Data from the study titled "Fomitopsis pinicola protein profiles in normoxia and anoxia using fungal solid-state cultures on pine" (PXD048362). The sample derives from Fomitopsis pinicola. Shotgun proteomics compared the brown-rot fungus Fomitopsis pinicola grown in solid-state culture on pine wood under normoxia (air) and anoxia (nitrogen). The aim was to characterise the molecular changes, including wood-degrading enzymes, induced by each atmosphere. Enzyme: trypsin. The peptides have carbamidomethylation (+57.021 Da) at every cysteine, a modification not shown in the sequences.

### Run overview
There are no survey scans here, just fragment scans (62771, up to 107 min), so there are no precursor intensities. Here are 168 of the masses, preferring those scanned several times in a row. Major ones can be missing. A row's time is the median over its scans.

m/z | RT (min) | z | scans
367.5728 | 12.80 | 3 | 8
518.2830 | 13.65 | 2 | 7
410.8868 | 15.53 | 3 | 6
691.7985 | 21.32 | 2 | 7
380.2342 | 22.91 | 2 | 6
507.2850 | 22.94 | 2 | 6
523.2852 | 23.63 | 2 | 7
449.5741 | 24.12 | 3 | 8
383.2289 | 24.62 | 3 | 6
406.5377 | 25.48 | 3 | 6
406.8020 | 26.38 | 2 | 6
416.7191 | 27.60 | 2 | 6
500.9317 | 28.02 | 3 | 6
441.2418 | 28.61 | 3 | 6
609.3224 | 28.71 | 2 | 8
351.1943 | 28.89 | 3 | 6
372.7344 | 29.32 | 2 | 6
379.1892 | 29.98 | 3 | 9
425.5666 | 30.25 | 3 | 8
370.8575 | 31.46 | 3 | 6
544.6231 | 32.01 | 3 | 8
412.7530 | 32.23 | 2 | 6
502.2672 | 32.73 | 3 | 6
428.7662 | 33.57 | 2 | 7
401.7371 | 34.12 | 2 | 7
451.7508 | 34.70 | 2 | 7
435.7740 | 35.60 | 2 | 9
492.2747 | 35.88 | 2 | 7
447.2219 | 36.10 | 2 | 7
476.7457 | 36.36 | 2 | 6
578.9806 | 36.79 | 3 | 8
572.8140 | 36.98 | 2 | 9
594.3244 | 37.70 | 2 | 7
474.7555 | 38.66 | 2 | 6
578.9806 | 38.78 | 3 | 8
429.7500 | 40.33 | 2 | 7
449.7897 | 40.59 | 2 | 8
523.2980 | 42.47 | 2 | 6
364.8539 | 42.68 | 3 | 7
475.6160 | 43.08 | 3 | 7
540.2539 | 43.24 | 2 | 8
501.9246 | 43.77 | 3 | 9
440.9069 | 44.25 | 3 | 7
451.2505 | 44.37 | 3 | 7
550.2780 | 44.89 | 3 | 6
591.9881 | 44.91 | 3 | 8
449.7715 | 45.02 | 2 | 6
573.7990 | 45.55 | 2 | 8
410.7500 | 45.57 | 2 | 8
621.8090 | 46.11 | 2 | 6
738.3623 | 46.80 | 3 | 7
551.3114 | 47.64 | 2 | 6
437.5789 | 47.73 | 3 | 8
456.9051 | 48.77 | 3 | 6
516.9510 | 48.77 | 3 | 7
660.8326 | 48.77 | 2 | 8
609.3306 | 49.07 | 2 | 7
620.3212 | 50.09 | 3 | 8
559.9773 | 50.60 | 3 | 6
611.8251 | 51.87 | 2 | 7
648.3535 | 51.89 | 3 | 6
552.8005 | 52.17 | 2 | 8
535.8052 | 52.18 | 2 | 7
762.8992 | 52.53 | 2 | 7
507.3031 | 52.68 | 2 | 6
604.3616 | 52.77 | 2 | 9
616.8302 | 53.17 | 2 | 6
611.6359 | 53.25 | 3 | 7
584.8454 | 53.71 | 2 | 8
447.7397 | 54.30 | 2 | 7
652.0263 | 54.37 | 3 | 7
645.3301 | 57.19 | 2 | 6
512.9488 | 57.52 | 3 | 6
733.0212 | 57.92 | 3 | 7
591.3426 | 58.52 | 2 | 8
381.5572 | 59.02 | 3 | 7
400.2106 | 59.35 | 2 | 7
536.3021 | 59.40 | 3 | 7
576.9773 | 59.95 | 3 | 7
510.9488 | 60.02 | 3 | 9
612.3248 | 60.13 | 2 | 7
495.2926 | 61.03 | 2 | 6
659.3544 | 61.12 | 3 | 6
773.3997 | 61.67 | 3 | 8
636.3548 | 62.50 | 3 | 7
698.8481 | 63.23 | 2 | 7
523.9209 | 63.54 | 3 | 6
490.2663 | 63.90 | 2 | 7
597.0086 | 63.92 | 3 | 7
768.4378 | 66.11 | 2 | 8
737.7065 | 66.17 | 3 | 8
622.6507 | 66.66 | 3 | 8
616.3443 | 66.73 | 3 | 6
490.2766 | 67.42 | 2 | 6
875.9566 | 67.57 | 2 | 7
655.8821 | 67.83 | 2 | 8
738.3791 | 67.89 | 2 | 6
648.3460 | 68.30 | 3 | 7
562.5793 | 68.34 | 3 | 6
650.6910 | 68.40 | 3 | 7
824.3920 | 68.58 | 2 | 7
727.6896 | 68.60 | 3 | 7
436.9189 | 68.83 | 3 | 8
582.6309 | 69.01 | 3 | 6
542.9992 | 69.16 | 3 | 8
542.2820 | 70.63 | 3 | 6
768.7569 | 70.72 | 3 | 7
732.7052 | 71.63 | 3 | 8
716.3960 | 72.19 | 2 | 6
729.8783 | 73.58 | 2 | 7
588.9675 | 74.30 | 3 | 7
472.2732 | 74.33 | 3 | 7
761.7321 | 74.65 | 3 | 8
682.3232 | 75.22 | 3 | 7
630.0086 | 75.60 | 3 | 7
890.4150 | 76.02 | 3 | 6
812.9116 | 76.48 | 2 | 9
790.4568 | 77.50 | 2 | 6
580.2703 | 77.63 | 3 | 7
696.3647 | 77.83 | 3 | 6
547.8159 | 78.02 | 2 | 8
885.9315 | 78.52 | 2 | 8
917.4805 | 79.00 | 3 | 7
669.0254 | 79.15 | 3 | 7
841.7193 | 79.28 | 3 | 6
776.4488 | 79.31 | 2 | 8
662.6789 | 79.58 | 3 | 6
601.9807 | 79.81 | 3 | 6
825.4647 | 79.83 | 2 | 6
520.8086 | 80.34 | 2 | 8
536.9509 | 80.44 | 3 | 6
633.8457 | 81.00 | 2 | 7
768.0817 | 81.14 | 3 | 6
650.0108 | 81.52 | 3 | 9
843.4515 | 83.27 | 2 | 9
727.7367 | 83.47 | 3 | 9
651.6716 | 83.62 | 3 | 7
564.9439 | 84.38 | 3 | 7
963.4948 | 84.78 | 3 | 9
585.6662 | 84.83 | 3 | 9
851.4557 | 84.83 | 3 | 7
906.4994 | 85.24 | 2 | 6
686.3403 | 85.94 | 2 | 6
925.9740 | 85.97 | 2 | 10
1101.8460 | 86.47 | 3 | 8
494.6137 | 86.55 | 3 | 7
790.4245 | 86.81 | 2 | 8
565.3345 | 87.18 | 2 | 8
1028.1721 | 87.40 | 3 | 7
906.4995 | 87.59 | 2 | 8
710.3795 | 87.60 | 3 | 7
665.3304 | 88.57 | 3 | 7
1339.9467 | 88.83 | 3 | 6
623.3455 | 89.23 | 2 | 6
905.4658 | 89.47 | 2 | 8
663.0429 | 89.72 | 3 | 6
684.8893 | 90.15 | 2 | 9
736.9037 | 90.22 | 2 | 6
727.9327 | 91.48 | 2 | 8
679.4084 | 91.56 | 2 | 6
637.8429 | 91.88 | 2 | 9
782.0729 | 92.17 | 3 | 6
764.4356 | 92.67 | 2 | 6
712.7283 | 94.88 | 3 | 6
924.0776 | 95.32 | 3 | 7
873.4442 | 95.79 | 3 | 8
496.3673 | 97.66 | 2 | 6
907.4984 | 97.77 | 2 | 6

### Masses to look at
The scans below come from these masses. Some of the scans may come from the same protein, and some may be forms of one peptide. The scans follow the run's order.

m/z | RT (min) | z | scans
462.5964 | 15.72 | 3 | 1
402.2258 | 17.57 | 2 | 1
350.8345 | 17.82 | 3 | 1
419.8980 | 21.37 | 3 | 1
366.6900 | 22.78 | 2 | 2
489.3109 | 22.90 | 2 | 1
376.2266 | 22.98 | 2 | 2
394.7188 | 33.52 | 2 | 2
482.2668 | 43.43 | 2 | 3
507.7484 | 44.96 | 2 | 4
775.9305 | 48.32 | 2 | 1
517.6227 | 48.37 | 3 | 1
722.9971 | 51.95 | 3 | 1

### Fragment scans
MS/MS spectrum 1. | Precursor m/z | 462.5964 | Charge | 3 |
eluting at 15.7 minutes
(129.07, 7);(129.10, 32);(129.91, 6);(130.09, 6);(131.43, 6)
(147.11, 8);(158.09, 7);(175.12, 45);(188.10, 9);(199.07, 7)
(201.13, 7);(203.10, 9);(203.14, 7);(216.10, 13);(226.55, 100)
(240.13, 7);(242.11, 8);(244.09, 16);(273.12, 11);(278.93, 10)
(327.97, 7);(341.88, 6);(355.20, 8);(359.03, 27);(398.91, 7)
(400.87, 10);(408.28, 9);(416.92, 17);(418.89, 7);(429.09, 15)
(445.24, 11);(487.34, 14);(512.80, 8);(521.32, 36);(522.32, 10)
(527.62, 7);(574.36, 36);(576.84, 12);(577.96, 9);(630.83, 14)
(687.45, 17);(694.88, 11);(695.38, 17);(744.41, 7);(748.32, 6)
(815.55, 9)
Call: NTEPEKLSAIRK
Posterior probability: 99%
Protein: HMG box domain-containing protein (FOMPIDRAFT_1026247, S8F603, Fomitopsis schrenkii)
Peak labels:
| m/z | ion |
|---|---|
| 147.11 | y1 |
| 487.34 | y4 |
| 574.36 | y5 |
| 687.45 | y6 |
| 815.55 | y7 |
| 408.28 | y7^2+ |
| 521.32 | y9^2+ |
| 216.10 | b2 |
| 129.10 | y1-H2O |
| 130.09 | y1-NH3 |
| 576.84 | y10-H2O^2+ |
| 199.07 | b2-NH3 |
| 188.10 | a2 |
| 355.20 | int. PEK |

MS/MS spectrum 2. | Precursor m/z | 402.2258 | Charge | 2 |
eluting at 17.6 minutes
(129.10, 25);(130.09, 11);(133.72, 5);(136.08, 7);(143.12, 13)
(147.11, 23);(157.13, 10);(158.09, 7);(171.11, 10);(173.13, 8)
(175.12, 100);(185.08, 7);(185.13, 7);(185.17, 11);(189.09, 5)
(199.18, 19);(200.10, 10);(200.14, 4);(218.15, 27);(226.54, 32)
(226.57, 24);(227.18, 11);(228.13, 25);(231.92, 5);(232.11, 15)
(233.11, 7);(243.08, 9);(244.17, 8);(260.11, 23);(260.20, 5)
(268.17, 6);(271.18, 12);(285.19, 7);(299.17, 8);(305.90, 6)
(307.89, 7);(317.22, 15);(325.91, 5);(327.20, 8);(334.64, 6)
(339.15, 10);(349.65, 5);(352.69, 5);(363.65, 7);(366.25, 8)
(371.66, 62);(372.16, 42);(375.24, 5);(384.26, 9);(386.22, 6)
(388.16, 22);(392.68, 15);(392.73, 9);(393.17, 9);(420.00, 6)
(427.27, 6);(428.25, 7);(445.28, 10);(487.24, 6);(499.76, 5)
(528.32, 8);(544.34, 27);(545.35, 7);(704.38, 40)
Call: VCVQVAK
Posterior probability: 99%
Protein: NAD-binding protein (FOMPIDRAFT_160885, S8DT83, Fomitopsis schrenkii)
Peak labels:
| m/z | ion |
|---|---|
| 147.11 | y1 |
| 218.15 | y2 |
| 317.22 | y3 |
| 445.28 | y4 |
| 544.34 | y5 |
| 704.38 | y6 |
| 352.69 | y6^2+ |
| 260.11 | b2 |
| 487.24 | b4 |
| 129.10 | y1-H2O |
| 130.09 | y1-NH3 |
| 200.14 | y2-H2O |
| 427.27 | y4-H2O |
| 428.25 | y4-NH3 |
| 232.11 | a2 |
| 299.17 | int. QVA |
| 327.20 | int. VQV |
| 388.16 | int. CVQ |

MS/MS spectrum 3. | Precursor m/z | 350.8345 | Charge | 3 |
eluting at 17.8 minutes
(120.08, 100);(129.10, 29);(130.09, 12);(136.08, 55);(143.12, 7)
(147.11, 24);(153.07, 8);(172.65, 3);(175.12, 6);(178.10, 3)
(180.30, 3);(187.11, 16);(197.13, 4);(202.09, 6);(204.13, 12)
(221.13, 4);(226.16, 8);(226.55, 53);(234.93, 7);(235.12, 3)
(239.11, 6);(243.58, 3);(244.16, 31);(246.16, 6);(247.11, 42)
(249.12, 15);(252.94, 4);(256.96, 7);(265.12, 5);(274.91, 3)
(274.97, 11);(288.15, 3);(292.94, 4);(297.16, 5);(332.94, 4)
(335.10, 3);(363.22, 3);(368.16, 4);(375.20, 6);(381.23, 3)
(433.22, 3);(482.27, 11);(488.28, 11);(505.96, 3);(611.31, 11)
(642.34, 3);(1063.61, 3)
Call: EYFETHPK
Posterior probability: 99%
Protein: HMG box domain-containing protein (FOMPIDRAFT_1026247, S8F603, Fomitopsis schrenkii)
Peak labels:
| m/z | ion |
|---|---|
| 147.11 | y1 |
| 244.16 | y2 |
| 381.23 | y3 |
| 482.27 | y4 |
| 611.31 | y5 |
| 129.10 | y1-H2O |
| 130.09 | y1-NH3 |
| 226.16 | y2-H2O |
| 297.16 | y5-H2O^2+ |
| 265.12 | a2 |
| 235.12 | int. HP |
| 239.11 | int. TH |
| 368.16 | int. ETH |
| 120.08 | imm F |
| 136.08 | imm Y |

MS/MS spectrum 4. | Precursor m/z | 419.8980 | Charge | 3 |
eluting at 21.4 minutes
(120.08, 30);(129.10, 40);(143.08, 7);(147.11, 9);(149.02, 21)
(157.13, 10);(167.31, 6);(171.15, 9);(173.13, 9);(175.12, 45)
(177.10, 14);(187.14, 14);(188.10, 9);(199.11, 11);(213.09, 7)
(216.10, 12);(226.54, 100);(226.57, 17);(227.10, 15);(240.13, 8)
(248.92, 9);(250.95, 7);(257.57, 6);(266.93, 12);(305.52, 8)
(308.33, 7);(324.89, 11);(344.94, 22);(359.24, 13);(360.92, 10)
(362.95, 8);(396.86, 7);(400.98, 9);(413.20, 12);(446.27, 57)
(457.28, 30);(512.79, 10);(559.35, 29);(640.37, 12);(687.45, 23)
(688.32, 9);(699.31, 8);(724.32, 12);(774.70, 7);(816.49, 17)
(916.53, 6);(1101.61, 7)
Against scan 1, the neutral mass is about 128.10 Da lighter. Recurring here: that scan's b2. Shifted by that mass, divided by the ion's charge: that scan's y4 to 359.24 (y3 here), y5 to 446.27 (y4 here), y6 to 559.35 (y5 here), y7 to 687.45 (y6 here), y9^2+ to 457.28 (y8^2+ here).
Call: NTEPEKLSAIR
Posterior probability: 99%
Protein: HMG box domain-containing protein (FOMPIDRAFT_1026247, S8F603, Fomitopsis schrenkii)
Peak labels:
| m/z | ion |
|---|---|
| 175.12 | y1 |
| 359.24 | y3 |
| 446.27 | y4 |
| 559.35 | y5 |
| 687.45 | y6 |
| 816.49 | y7 |
| 457.28 | y8^2+ |
| 216.10 | b2 |
| 512.79 | y9-H2O^2+ |
| 188.10 | a2 |

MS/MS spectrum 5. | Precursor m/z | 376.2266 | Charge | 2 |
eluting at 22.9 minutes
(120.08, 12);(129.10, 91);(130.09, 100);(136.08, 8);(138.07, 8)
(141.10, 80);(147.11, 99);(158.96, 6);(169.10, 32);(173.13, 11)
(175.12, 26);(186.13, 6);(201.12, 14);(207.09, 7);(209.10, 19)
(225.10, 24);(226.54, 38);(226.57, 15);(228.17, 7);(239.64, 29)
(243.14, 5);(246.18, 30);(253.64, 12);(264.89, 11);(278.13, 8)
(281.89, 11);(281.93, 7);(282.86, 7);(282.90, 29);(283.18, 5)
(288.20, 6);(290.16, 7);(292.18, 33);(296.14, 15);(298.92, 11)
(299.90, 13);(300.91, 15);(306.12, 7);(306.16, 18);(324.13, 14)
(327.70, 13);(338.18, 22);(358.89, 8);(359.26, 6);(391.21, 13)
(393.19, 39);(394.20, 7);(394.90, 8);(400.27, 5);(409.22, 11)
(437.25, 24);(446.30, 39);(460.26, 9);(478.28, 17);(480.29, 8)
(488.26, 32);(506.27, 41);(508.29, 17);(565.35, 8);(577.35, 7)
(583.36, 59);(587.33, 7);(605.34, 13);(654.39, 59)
Call: PAHSLVK
Posterior probability: 99%
Protein: NAD-binding protein (FOMPIDRAFT_160885, S8DT83, Fomitopsis schrenkii)
Peak labels:
| m/z | ion |
|---|---|
| 147.11 | y1 |
| 246.18 | y2 |
| 359.26 | y3 |
| 446.30 | y4 |
| 583.36 | y5 |
| 292.18 | y5^2+ |
| 654.39 | y6 |
| 327.70 | y6^2+ |
| 169.10 | b2 |
| 306.16 | b3 |
| 393.19 | b4 |
| 506.27 | b5 |
| 253.64 | b5^2+ |
| 605.34 | b6 |
| 129.10 | y1-H2O |
| 130.09 | y1-NH3 |
| 228.17 | y2-H2O |
| 565.35 | y5-H2O |
| 283.18 | y5-H2O^2+ |
| 488.26 | b5-H2O |
| 587.33 | b6-H2O |
| 141.10 | a2 |
| 478.28 | a5 |
| 577.35 | a6 |
| 173.13 | int. SL-CO |
| 201.12 | int. SL |
| 207.09 | int. HS-H2O |
| 209.10 | int. AH |
| 225.10 | int. HS |
| 278.13 | int. AHS-H2O |
| 296.14 | int. AHS |
| 338.18 | int. HSL |
| 409.22 | int. AHSL |
| 437.25 | int. HSLV |

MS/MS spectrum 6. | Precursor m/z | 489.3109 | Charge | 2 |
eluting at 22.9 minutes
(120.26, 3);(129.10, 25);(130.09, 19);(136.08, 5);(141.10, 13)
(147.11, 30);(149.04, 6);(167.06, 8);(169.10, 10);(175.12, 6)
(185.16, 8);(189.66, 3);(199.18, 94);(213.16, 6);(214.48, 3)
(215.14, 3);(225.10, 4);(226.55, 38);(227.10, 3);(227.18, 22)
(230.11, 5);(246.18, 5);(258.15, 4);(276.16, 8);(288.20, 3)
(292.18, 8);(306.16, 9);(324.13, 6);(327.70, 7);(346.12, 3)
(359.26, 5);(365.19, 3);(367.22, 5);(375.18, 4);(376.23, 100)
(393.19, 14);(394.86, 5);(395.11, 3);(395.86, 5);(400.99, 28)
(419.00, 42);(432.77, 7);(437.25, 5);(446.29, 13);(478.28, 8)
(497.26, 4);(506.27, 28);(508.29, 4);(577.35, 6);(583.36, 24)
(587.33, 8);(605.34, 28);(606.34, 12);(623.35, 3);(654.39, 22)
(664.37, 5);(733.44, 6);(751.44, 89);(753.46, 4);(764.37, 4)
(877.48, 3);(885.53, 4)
Compared with scan 5, this peptide measures about 226.17 Da heavier. Shared peaks include that scan's y1, y2, y3, y4, y5, y5^2+, y6 and y6^2+.
Call: ILPAHSLVK
Posterior probability: 99%
Protein: NAD-binding protein (FOMPIDRAFT_160885, S8DT83, Fomitopsis schrenkii)
Peak labels:
| m/z | ion |
|---|---|
| 147.11 | y1 |
| 246.18 | y2 |
| 359.26 | y3 |
| 446.29 | y4 |
| 583.36 | y5 |
| 292.18 | y5^2+ |
| 654.39 | y6 |
| 327.70 | y6^2+ |
| 751.44 | y7 |
| 376.23 | y7^2+ |
| 432.77 | y8^2+ |
| 227.18 | b2 |
| 129.10 | y1-H2O |
| 130.09 | y1-NH3 |
| 215.14 | y4-NH3^2+ |
| 733.44 | y7-H2O |
| 367.22 | y7-H2O^2+ |
| 199.18 | a2 |
| 141.10 | int. PA-CO |
| 169.10 | int. PA |
| 185.16 | int. LV-CO |
| 213.16 | int. LV |
| 225.10 | int. HS |
| 306.16 | int. PAH |
| 393.19 | int. PAHS |
| 437.25 | int. HSLV |
| 506.27 | int. PAHSL |
| 605.34 | int. PAHSLV |

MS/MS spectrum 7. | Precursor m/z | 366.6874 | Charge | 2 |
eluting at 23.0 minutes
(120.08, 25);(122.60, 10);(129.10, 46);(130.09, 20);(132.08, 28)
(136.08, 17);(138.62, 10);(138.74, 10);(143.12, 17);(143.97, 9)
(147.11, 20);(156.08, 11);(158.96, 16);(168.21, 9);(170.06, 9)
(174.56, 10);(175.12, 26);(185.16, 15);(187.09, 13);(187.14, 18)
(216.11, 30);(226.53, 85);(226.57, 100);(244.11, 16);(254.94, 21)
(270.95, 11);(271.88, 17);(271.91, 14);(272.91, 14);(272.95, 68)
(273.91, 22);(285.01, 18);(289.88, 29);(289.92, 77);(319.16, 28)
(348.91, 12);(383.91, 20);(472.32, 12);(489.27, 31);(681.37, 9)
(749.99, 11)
Call: GWAVGDK
Posterior probability: 80%
Protein: NAD-binding protein (FOMPIDRAFT_160885, S8DT83, Fomitopsis schrenkii), if the peptide is right
Peak labels:
| m/z | ion |
|---|---|
| 147.11 | y1 |
| 319.16 | y3 |
| 489.27 | y5 |
| 244.11 | b2 |
| 129.10 | y1-H2O |
| 130.09 | y1-NH3 |
| 216.11 | a2 |

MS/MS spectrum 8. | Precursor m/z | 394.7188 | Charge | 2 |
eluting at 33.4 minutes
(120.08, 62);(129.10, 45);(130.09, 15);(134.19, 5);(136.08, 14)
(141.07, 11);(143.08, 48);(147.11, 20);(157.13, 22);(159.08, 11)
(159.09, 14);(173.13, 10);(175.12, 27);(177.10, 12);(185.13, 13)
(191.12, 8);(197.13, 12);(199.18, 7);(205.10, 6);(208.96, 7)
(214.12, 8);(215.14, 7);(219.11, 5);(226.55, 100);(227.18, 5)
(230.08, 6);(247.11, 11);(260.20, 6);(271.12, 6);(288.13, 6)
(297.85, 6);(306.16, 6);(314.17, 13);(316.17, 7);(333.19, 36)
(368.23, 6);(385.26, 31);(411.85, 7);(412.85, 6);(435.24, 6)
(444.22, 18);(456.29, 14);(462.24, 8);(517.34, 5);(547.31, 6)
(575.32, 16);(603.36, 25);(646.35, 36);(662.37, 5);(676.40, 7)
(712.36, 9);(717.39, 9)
Call: AAALEWK
Posterior probability: 99%
Protein: HMG box domain-containing protein (FOMPIDRAFT_1026247, S8F603, Fomitopsis schrenkii)
Peak labels:
| m/z | ion |
|---|---|
| 147.11 | y1 |
| 333.19 | y2 |
| 462.24 | y3 |
| 575.32 | y4 |
| 646.35 | y5 |
| 717.39 | y6 |
| 143.08 | b2 |
| 214.12 | b3 |
| 129.10 | y1-H2O |
| 130.09 | y1-NH3 |
| 316.17 | y2-NH3 |
| 444.22 | y3-H2O |
| 314.17 | int. ALE |
| 159.09 | imm W |

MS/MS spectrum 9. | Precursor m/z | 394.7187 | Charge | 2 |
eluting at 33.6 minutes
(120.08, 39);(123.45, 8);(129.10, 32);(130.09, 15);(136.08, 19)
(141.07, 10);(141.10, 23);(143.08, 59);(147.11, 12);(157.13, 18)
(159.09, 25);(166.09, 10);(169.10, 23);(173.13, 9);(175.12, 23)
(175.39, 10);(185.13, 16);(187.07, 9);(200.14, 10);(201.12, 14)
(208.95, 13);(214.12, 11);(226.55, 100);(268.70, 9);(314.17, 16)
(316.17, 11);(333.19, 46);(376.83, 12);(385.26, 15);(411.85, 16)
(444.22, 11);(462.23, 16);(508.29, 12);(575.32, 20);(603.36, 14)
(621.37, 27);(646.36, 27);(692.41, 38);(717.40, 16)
The same precursor as scan 8 and at about the same time. Recurring here: scan 8's b2, b3, y1, y2, y3, y4, y5 and y6.
Call: AAALEWK
Posterior probability: 99%
Protein: HMG box domain-containing protein (FOMPIDRAFT_1026247, S8F603, Fomitopsis schrenkii)
Peak labels:
| m/z | ion |
|---|---|
| 147.11 | y1 |
| 333.19 | y2 |
| 462.23 | y3 |
| 575.32 | y4 |
| 646.36 | y5 |
| 717.40 | y6 |
| 143.08 | b2 |
| 214.12 | b3 |
| 129.10 | y1-H2O |
| 130.09 | y1-NH3 |
| 316.17 | y2-NH3 |
| 444.22 | y3-H2O |
| 314.17 | int. ALE |
| 159.09 | imm W |

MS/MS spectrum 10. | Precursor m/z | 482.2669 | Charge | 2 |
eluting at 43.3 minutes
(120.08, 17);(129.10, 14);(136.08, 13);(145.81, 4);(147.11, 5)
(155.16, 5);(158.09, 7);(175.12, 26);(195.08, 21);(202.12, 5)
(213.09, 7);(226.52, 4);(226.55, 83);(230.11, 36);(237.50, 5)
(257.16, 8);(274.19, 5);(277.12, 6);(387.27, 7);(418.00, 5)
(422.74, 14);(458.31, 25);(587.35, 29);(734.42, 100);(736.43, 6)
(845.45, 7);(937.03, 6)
Call: TQFEALVR
Posterior probability: 99%
Protein: NAD-binding protein (FOMPIDRAFT_160885, S8DT83, Fomitopsis schrenkii)
Peak labels:
| m/z | ion |
|---|---|
| 175.12 | y1 |
| 274.19 | y2 |
| 387.27 | y3 |
| 458.31 | y4 |
| 587.35 | y5 |
| 734.42 | y6 |
| 230.11 | b2 |
| 158.09 | y1-NH3 |
| 257.16 | y2-NH3 |
| 845.45 | y7-NH3 |
| 422.74 | y7-H2O^2+ |
| 213.09 | b2-NH3 |
| 202.12 | a2 |
| 277.12 | int. FE |
| 120.08 | imm F |

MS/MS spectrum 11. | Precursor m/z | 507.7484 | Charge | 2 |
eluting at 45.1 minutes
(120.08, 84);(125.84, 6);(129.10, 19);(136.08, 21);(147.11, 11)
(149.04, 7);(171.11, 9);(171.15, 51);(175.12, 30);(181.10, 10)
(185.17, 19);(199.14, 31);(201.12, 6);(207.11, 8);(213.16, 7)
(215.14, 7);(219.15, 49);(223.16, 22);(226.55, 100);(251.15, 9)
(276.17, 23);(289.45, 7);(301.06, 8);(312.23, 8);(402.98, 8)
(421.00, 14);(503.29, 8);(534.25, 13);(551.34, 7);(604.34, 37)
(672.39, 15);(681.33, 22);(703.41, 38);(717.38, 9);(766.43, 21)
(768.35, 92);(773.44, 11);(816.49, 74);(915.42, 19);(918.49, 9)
Call: VFSFEETR
Posterior probability: 99%
Protein: NAD-binding protein (FOMPIDRAFT_160885, S8DT83, Fomitopsis schrenkii)
Peak labels:
| m/z | ion |
|---|---|
| 175.12 | y1 |
| 276.17 | y2 |
| 534.25 | y4 |
| 681.33 | y5 |
| 768.35 | y6 |
| 915.42 | y7 |
| 219.15 | a2 |
| 120.08 | imm F |
Likely also present: VVIVTNLTR [z=2] - b2 199.14, b3 312.23, y4 503.29, y5 604.34, y6 703.41, y7 816.49

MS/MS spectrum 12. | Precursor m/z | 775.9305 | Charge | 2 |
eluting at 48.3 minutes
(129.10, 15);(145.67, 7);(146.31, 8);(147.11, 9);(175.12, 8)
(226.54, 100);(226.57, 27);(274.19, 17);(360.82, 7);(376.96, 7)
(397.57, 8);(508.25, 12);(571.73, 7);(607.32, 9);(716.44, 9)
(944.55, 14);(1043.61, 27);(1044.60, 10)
Call: GVDHVVEVGGAGTILK
Posterior probability: 90%
Protein: NAD-binding protein (FOMPIDRAFT_160885, S8DT83, Fomitopsis schrenkii)
Peak labels:
| m/z | ion |
|---|---|
| 147.11 | y1 |
| 716.44 | y8 |
| 944.55 | y10 |
| 1043.61 | y11 |
| 508.25 | b5 |
| 607.32 | b6 |
| 129.10 | a2 |

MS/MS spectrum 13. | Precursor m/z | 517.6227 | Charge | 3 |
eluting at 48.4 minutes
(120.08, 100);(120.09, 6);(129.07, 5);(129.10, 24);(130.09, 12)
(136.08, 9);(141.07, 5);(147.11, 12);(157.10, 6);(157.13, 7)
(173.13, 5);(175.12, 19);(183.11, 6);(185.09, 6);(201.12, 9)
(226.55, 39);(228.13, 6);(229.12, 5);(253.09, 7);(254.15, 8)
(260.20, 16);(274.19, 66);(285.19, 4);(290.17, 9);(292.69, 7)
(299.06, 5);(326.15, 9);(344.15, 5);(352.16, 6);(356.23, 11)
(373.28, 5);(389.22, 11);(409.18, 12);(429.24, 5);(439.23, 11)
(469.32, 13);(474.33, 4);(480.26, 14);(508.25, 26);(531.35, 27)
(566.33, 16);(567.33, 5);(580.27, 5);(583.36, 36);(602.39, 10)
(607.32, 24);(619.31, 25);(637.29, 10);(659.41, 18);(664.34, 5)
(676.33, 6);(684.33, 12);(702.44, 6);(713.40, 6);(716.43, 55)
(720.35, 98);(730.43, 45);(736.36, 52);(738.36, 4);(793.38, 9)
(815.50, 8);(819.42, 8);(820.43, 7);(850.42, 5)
Same neutral mass as scan 12, at another charge and at about the same time. The peaks in common include that scan's b5, b6, y1 and y8.
Call: GVDHVVEVGGAGTILK
Posterior probability: 99%
Protein: NAD-binding protein (FOMPIDRAFT_160885, S8DT83, Fomitopsis schrenkii)
Peak labels:
| m/z | ion |
|---|---|
| 147.11 | y1 |
| 260.20 | y2 |
| 373.28 | y3 |
| 474.33 | y4 |
| 531.35 | y5 |
| 602.39 | y6 |
| 659.41 | y7 |
| 716.43 | y8 |
| 815.50 | y9 |
| 157.10 | b2 |
| 409.18 | b4 |
| 508.25 | b5 |
| 607.32 | b6 |
| 736.36 | b7 |
| 130.09 | y1-NH3 |
| 292.69 | y6-H2O^2+ |
| 129.10 | a2 |
| 480.26 | a5 |
| 352.16 | int. VDH |
Likely also present: KGVAINFVTTEDVR [z=3] - y1 175.12, y2 274.19, b3 285.19, b4 356.23, y3 389.22, b5 469.32, b6 583.36, y5 619.31, y6 720.35, b7 730.43, y7 819.42

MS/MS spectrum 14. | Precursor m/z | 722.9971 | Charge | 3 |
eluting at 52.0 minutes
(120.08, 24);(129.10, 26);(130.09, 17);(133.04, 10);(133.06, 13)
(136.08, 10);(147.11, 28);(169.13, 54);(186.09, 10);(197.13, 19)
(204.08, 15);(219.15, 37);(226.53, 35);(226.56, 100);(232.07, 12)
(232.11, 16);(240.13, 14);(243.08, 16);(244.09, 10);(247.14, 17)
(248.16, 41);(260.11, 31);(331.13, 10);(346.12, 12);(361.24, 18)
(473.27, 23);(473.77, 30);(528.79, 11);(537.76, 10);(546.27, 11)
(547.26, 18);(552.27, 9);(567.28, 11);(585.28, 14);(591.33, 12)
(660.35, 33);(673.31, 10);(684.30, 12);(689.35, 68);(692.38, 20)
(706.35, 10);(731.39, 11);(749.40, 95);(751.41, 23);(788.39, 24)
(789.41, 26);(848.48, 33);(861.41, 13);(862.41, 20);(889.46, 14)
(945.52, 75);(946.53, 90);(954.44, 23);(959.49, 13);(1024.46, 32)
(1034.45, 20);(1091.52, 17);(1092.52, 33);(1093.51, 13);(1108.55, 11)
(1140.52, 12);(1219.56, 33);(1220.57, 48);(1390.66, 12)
Call: VCANFSVDHIYGDPTNETK
Posterior probability: 90%
Protein: NAD-binding protein (FOMPIDRAFT_160885, S8DT83, Fomitopsis schrenkii)
Peak labels:
| m/z | ion |
|---|---|
| 147.11 | y1 |
| 248.16 | y2 |
| 689.35 | y6 |
| 1024.46 | y9 |
| 954.44 | y17^2+ |
| 260.11 | b2 |
| 129.10 | y1-H2O |
| 130.09 | y1-NH3 |
| 232.11 | a2 |
| 346.12 | int. CAN |
| 120.08 | imm F |
| 133.04 | imm C(cam) |
| 136.08 | imm Y |
Likely also present: VFYHLQTSDQPVGTTELTK [z=3] - b2 247.14, y3 361.24, b4 547.26, b5 660.35, y7 749.40, y8 848.48, b7 889.46, b9 1091.52

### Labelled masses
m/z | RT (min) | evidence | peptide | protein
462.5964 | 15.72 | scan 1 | NTEPEKLSAIRK | HMG box domain-containing protein (S8F603)
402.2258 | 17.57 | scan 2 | VCVQVAK | NAD-binding protein (S8DT83)
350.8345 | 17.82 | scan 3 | EYFETHPK | HMG box domain-containing protein (S8F603)
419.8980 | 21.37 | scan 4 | NTEPEKLSAIR | HMG box domain-containing protein (S8F603)
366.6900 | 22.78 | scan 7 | GWAVGDK (uncertain) | NAD-binding protein (S8DT83), if the peptide is right
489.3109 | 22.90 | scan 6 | ILPAHSLVK | NAD-binding protein (S8DT83)
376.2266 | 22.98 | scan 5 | PAHSLVK | NAD-binding protein (S8DT83)
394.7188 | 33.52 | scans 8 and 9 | AAALEWK | HMG box domain-containing protein (S8F603)
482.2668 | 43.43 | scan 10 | TQFEALVR | NAD-binding protein (S8DT83)
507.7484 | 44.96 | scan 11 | VFSFEETR | NAD-binding protein (S8DT83)
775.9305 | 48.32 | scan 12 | GVDHVVEVGGAGTILK | NAD-binding protein (S8DT83)
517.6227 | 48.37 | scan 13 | GVDHVVEVGGAGTILK | NAD-binding protein (S8DT83)
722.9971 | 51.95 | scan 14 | VCANFSVDHIYGDPTNETK | NAD-binding protein (S8DT83)

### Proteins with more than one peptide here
- Scans 1, 3, 4, 8 and 9: 4 peptides of HMG box domain-containing protein (FOMPIDRAFT_1026247, S8F603, Fomitopsis schrenkii). These scans cover residues 127-134, 184-195 and 240-246 of its 279 residues.
- Scans 2, 5, 6, 10, 11, 12, 13 and 14: 7 peptides of NAD-binding protein (FOMPIDRAFT_160885, S8DT83, Fomitopsis schrenkii). These scans cover residues 91-109, 126-134, 235-250, 296-303, 317-324 and 339-345 of its 346 residues. Scan 7 may belong here too.